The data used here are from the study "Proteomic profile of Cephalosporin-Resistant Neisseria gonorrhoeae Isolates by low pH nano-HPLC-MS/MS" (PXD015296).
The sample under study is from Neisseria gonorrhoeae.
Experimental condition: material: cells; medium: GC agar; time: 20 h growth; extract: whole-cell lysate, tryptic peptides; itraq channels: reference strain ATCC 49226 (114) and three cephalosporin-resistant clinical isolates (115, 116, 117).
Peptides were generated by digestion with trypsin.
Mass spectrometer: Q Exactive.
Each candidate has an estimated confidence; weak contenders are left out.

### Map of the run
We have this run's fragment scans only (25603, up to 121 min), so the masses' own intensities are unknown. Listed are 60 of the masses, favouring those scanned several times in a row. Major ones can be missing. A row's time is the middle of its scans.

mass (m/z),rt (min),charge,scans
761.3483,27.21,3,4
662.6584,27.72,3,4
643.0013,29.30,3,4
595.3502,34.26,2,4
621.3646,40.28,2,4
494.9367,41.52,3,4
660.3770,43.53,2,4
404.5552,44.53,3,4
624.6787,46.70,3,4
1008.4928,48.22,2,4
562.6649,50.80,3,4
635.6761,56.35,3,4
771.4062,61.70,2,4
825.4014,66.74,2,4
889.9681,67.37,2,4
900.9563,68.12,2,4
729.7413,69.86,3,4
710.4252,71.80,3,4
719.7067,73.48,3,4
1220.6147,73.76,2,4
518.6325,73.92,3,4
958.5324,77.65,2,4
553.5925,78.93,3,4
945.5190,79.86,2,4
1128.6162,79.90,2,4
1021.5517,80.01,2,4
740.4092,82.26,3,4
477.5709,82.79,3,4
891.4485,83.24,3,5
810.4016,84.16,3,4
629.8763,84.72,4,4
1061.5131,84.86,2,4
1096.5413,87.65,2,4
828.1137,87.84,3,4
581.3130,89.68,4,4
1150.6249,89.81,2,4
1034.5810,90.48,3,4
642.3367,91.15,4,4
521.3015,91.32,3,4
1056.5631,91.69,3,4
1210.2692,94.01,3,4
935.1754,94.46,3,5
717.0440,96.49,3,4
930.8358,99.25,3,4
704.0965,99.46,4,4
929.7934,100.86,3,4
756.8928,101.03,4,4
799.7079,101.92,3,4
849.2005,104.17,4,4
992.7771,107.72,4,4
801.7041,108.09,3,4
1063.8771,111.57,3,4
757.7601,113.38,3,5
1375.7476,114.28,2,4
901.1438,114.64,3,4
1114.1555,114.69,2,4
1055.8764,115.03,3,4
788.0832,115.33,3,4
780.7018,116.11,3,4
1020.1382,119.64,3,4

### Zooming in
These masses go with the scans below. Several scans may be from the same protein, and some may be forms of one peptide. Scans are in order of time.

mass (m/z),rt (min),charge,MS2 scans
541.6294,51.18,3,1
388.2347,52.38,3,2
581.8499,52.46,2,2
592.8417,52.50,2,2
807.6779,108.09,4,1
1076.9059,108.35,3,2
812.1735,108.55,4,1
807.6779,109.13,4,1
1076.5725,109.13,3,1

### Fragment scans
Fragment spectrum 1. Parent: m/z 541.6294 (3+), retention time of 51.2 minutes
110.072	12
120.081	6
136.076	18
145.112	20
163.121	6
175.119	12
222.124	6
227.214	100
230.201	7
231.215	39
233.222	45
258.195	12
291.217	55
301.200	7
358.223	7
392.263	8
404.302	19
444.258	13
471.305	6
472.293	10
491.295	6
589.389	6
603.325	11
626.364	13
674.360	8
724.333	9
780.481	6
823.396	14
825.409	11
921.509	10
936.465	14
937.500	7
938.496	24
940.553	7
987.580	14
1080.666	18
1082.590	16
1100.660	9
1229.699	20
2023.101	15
Sequence: (itraq4)-DIALSYAAAN(-nh3)GGTK(itraq4)
Confidence: speculative, 35%
Close rivals: another sequence or form (fair, 65%)
Fragment annotation:
Imm-Y 136.076
y1 291.217
y2 392.263
b3 444.258
y5 603.325
b5-H2O 626.364
y6 674.360

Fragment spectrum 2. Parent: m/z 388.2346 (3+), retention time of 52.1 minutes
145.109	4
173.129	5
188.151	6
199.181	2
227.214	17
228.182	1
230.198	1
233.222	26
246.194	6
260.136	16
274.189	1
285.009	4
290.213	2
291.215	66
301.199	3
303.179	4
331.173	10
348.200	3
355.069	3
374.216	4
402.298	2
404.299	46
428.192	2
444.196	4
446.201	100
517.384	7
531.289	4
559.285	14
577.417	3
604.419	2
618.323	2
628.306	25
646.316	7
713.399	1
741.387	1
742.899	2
Sequence: (itraq4)-DADLSLIK(itraq4)
Confidence: firm, 99%
Fragment annotation:
intact tag 145.109
b1 260.136
y1-NH3 274.189
y1 291.215
a2 303.179
b2 331.173
y2 404.299
b3-H2O 428.192
b3 446.201
y3 517.384
a4 531.289
b4 559.285
y4 604.419
a5 618.323
b5-H2O 628.306
b5 646.316
b6-H2O 741.387

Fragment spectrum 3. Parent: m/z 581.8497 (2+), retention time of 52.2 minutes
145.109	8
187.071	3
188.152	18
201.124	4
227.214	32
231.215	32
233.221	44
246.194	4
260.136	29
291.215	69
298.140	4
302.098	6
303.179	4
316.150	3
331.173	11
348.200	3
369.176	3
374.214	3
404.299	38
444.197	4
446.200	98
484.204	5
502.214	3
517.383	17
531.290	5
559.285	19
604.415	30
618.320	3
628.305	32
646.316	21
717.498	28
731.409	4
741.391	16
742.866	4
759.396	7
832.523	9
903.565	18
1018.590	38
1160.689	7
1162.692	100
Same neutral mass as scan 2, at another charge and at about the same time. The peaks in common include scan 2's b2, b3, b4, b5, y1, y2, y3 and y4.
Sequence: (itraq4)-DADLSLIK(itraq4)
Confidence: firm, 99%
Fragment annotation:
intact tag 145.109
internal AD 187.071
internal LS 201.124
b1 260.136
y1 291.215
internal DLS-H2O 298.140
a2 303.179
internal DLS 316.150
b2 331.173
y2 404.299
b3 446.200
y3 517.383
a4 531.290
b4 559.285
y4 604.415
a5 618.320
b5-H2O 628.305
b5 646.316
y5 717.498
a6 731.409
b6-H2O 741.391
b6 759.396
y6 832.523
y7 903.565
prec 1162.692

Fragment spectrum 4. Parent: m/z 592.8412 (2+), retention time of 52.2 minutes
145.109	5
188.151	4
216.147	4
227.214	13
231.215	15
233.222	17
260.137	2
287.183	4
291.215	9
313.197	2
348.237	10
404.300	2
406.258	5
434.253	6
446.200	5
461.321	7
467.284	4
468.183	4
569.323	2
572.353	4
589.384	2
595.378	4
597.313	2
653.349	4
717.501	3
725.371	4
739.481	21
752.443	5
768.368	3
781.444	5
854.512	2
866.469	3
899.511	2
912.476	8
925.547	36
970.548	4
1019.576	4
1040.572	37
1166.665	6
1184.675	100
Relative to scan 3, the neutral mass is about 21.98 Da heavier. The peaks in common include that scan's b1, y1, y2 and y5. Moved by the same mass: scan 3's b3 to 468.183, y6 to 854.512, y7 to 925.547.
Sequence: (itraq4)-DADLSLIK(itraq4) with a sodium ion in place of a proton (+21.982 Da); the site is not settled
Confidence: good, 90%
Fragment annotation:
intact tag 145.109
b1 260.137
y1 291.215
y2 404.300
b3 468.183
y5 717.501
y6 854.512
y7 925.547
prec 1184.675

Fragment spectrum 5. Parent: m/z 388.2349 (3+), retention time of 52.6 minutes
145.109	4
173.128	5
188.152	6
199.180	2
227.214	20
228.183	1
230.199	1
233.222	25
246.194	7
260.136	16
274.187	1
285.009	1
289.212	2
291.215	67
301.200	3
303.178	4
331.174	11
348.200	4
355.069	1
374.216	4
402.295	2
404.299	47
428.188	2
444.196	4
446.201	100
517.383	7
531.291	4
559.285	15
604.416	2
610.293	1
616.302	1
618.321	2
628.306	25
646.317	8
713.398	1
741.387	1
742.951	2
The same precursor as scan 2. The peaks in common include that scan's b2, b3, b4, b5, y1, y2, y3 and y4.
Sequence: (itraq4)-DADLSLIK(itraq4)
Confidence: firm, 99%
Fragment annotation:
intact tag 145.109
b1 260.136
y1-NH3 274.187
y1 291.215
a2 303.178
b2 331.174
y2 404.299
b3-H2O 428.188
b3 446.201
y3 517.383
a4 531.291
b4 559.285
y4 604.416
a5 618.321
b5-H2O 628.306
b5 646.317
b6-H2O 741.387

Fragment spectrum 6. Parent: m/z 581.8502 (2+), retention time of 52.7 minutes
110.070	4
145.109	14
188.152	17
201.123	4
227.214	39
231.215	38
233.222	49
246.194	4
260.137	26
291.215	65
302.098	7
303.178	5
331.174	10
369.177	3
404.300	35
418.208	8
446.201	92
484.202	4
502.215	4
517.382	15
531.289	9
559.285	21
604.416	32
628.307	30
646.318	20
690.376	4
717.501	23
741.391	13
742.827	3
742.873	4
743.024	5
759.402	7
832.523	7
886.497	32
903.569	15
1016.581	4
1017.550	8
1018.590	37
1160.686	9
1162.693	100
Same precursor as scan 3. The peaks in common include that scan's b6, y1, y2, y3, y4, y5, y6 and y7.
Sequence: (itraq4)-DADLSLIK(itraq4)
Confidence: firm, 99%
Fragment annotation:
intact tag 145.109
internal LS 201.123
b1 260.137
y1 291.215
a2 303.178
b2 331.174
y2 404.300
a3 418.208
b3 446.201
y3 517.382
a4 531.289
b4 559.285
y4 604.416
b5-H2O 628.307
b5 646.318
y5 717.501
b6-H2O 741.391
b6 759.402
y6 832.523
y7 903.569
prec 1162.693

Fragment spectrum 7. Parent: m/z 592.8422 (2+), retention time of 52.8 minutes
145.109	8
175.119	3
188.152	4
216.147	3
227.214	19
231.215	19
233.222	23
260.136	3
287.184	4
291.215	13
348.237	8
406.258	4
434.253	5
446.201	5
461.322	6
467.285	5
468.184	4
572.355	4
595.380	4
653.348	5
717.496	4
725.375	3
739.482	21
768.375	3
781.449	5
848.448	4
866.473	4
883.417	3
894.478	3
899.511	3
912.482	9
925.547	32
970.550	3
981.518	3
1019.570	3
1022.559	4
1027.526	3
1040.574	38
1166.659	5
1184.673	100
Sequence: no peptide assigned

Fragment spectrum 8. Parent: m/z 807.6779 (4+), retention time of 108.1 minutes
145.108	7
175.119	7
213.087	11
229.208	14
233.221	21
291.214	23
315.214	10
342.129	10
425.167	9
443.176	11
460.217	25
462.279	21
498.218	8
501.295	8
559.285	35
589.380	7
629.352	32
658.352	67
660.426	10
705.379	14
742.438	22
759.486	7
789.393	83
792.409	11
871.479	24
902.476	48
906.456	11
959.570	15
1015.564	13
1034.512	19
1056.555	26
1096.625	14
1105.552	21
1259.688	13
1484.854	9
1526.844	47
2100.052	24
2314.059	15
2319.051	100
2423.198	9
Sequence: (itraq4)-EADVVMLLLPDETMPAVYHAEVAANLK(itraq4)
Confidence: firm, 99%
Fragment annotation:
intact tag 145.108
internal PD 213.087
y1 291.214
internal PDE 342.129
internal PDET 443.176
b3 460.217
b4 559.285
y4 589.380
b5 658.352
y6 759.486
b6 789.393
b7 902.476
y8 959.570
b8 1015.564
y9 1096.625
y10 1259.688
y13 1526.844
y18 2100.052
Likely interfering peptide: (itraq4)-AVWQLEQGASVAGANSGWGNK(itraq4) (3+, m/z 806.75): b2 315.214, y3 462.279, b3 501.295, b4 629.352, y5 705.379, b5 742.438, y6 792.409, b6 871.479, y7 906.456, y9 1034.512, b8 1056.555, y10 1105.552

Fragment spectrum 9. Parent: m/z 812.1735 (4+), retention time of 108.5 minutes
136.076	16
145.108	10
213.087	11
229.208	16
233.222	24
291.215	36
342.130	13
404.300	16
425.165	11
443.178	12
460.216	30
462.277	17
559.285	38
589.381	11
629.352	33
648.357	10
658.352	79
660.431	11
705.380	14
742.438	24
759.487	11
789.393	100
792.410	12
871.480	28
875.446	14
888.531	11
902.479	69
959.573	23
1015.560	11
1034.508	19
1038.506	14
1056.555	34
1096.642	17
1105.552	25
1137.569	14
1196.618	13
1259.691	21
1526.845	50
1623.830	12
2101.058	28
Sequence: (itraq4)-EADVVMLLLPDETM(ox)PAVYHAEVAANLK(itraq4) via the M+2 peak
Confidence: good, 90%
Fragment annotation:
Imm-Y 136.076
intact tag 145.108
internal PD 213.087
y1 291.215
internal PDE 342.130
y2 404.300
internal PDET 443.178
b3 460.216
b4 559.285
y4 589.381
b5 658.352
y6 759.487
b6 789.393
y7 888.531
b7 902.479
y8 959.573
b8 1015.560
y10 1259.691
y13 1526.845

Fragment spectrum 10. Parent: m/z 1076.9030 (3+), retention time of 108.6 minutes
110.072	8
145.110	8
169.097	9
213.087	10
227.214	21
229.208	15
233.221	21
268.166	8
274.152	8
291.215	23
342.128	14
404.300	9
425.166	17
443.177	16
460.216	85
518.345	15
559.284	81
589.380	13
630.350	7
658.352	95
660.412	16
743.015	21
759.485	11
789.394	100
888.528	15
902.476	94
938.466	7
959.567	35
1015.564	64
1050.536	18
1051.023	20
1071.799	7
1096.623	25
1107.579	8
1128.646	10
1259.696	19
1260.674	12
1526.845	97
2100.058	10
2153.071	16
Sequence: (itraq4)-EADVVMLLLPDETMPAVYHAEVAANLK(itraq4) via the M+1 peak
Confidence: firm, 99%
Fragment annotation:
Imm-H 110.072
intact tag 145.110
internal PA 169.097
internal PD 213.087
internal PAV 268.166
b1 274.152
y1 291.215
internal PDE 342.128
y2 404.300
internal PDET 443.177
b3 460.216
y3 518.345
b4 559.284
y4 589.380
y10^2 630.350
b5 658.352
y5 660.412
y6 759.485
b6 789.394
y7 888.528
b7 902.476
y8 959.567
b8 1015.564
y18^2 1050.536
y9 1096.623
b9 1128.646
y10 1259.696
y13 1526.845
y18 2100.058

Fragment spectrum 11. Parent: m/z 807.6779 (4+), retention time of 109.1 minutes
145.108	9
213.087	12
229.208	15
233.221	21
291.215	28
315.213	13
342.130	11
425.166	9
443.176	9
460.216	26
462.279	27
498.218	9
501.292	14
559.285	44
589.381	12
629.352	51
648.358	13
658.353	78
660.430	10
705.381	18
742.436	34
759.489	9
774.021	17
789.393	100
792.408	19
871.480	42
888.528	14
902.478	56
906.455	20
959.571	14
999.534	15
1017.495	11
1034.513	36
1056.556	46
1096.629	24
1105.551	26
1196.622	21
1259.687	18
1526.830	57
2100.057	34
Same precursor as scan 8. The peaks in common include scan 8's b7, y1, y4, y6, y8, y9, y10 and y18.
Sequence: (itraq4)-EADVVMLLLPDETMPAVYHAEVAANLK(itraq4)
Confidence: firm, 99%
Fragment annotation:
intact tag 145.108
internal PD 213.087
y1 291.215
internal PDE 342.130
internal PDET 443.176
b3 460.216
b4 559.285
y4 589.381
b5 658.353
y6 759.489
b6 789.393
y7 888.528
b7 902.478
y8 959.571
y9 1096.629
y10 1259.687
y18 2100.057
Likely interfering peptide: (itraq4)-AVWQLEQGASVAGANSGWGNK(itraq4) (3+, m/z 806.75): b2 315.213, y3 462.279, b3 501.292, b4 629.352, y4 648.358, y5 705.381, b5 742.436, y6 792.408, b6 871.480, y7 906.455, b7 999.534, y9 1034.513, b8 1056.556, y10 1105.551

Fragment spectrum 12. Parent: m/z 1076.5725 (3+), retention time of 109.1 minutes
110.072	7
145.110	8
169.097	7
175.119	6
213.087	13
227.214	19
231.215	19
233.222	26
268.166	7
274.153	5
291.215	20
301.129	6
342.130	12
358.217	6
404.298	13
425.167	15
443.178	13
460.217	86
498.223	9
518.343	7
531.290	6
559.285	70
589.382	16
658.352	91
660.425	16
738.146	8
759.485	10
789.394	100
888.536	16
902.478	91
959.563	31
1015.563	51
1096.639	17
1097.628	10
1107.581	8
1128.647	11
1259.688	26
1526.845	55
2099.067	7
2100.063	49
Same neutral mass as scan 8, at another charge. Shared peaks include scan 8's b8, y1, y4, y6, y8, y10, y13 and y18.
Sequence: (itraq4)-EADVVMLLLPDETMPAVYHAEVAANLK(itraq4)
Confidence: firm, 99%
Fragment annotation:
Imm-H 110.072
intact tag 145.110
internal PA 169.097
internal PD 213.087
internal PAV 268.166
b1 274.153
y1 291.215
internal YH 301.129
internal PDE 342.130
internal MLL 358.217
y2 404.298
internal PDET 443.178
b3 460.217
y3 518.343
a4 531.290
b4 559.285
y4 589.382
b5 658.352
y6 759.485
b6 789.394
y7 888.536
b7 902.478
y8 959.563
b8 1015.563
b9 1128.647
y10 1259.688
y13 1526.845
y18 2100.063

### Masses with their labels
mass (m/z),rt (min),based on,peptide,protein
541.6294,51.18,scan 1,(itraq4)-DIALSYAAAN(-nh3)GGTK(itraq4) (only a guess),"ilvC, if the peptide is right"
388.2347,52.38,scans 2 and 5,(itraq4)-DADLSLIK(itraq4),ilvC
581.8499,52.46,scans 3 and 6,(itraq4)-DADLSLIK(itraq4),ilvC
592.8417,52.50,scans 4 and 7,"(itraq4)-DADLSLIK(itraq4) plus a sodium ion in place of a proton (+21.982 Da), site not determined",ilvC
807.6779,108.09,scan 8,(itraq4)-EADVVMLLLPDETMPAVYHAEVAANLK(itraq4),ilvC
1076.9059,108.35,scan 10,(itraq4)-EADVVMLLLPDETMPAVYHAEVAANLK(itraq4) via the M+1 peak,ilvC
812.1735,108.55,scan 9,(itraq4)-EADVVMLLLPDETM(ox)PAVYHAEVAANLK(itraq4) via the M+2 peak,ilvC
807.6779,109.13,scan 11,(itraq4)-EADVVMLLLPDETMPAVYHAEVAANLK(itraq4),ilvC
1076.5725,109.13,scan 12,(itraq4)-EADVVMLLLPDETMPAVYHAEVAANLK(itraq4),ilvC

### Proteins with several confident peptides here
- Scans 2, 3, 4, 5, 6, 8, 9, 10, 11 and 12: 2 peptides of Ketol-acid reductoisomerase (NADP(+)) (ilvC, Q5F7E5). These scans cover residues 8-15 and 71-97 of its 337 residues. Scan 1 may belong here too.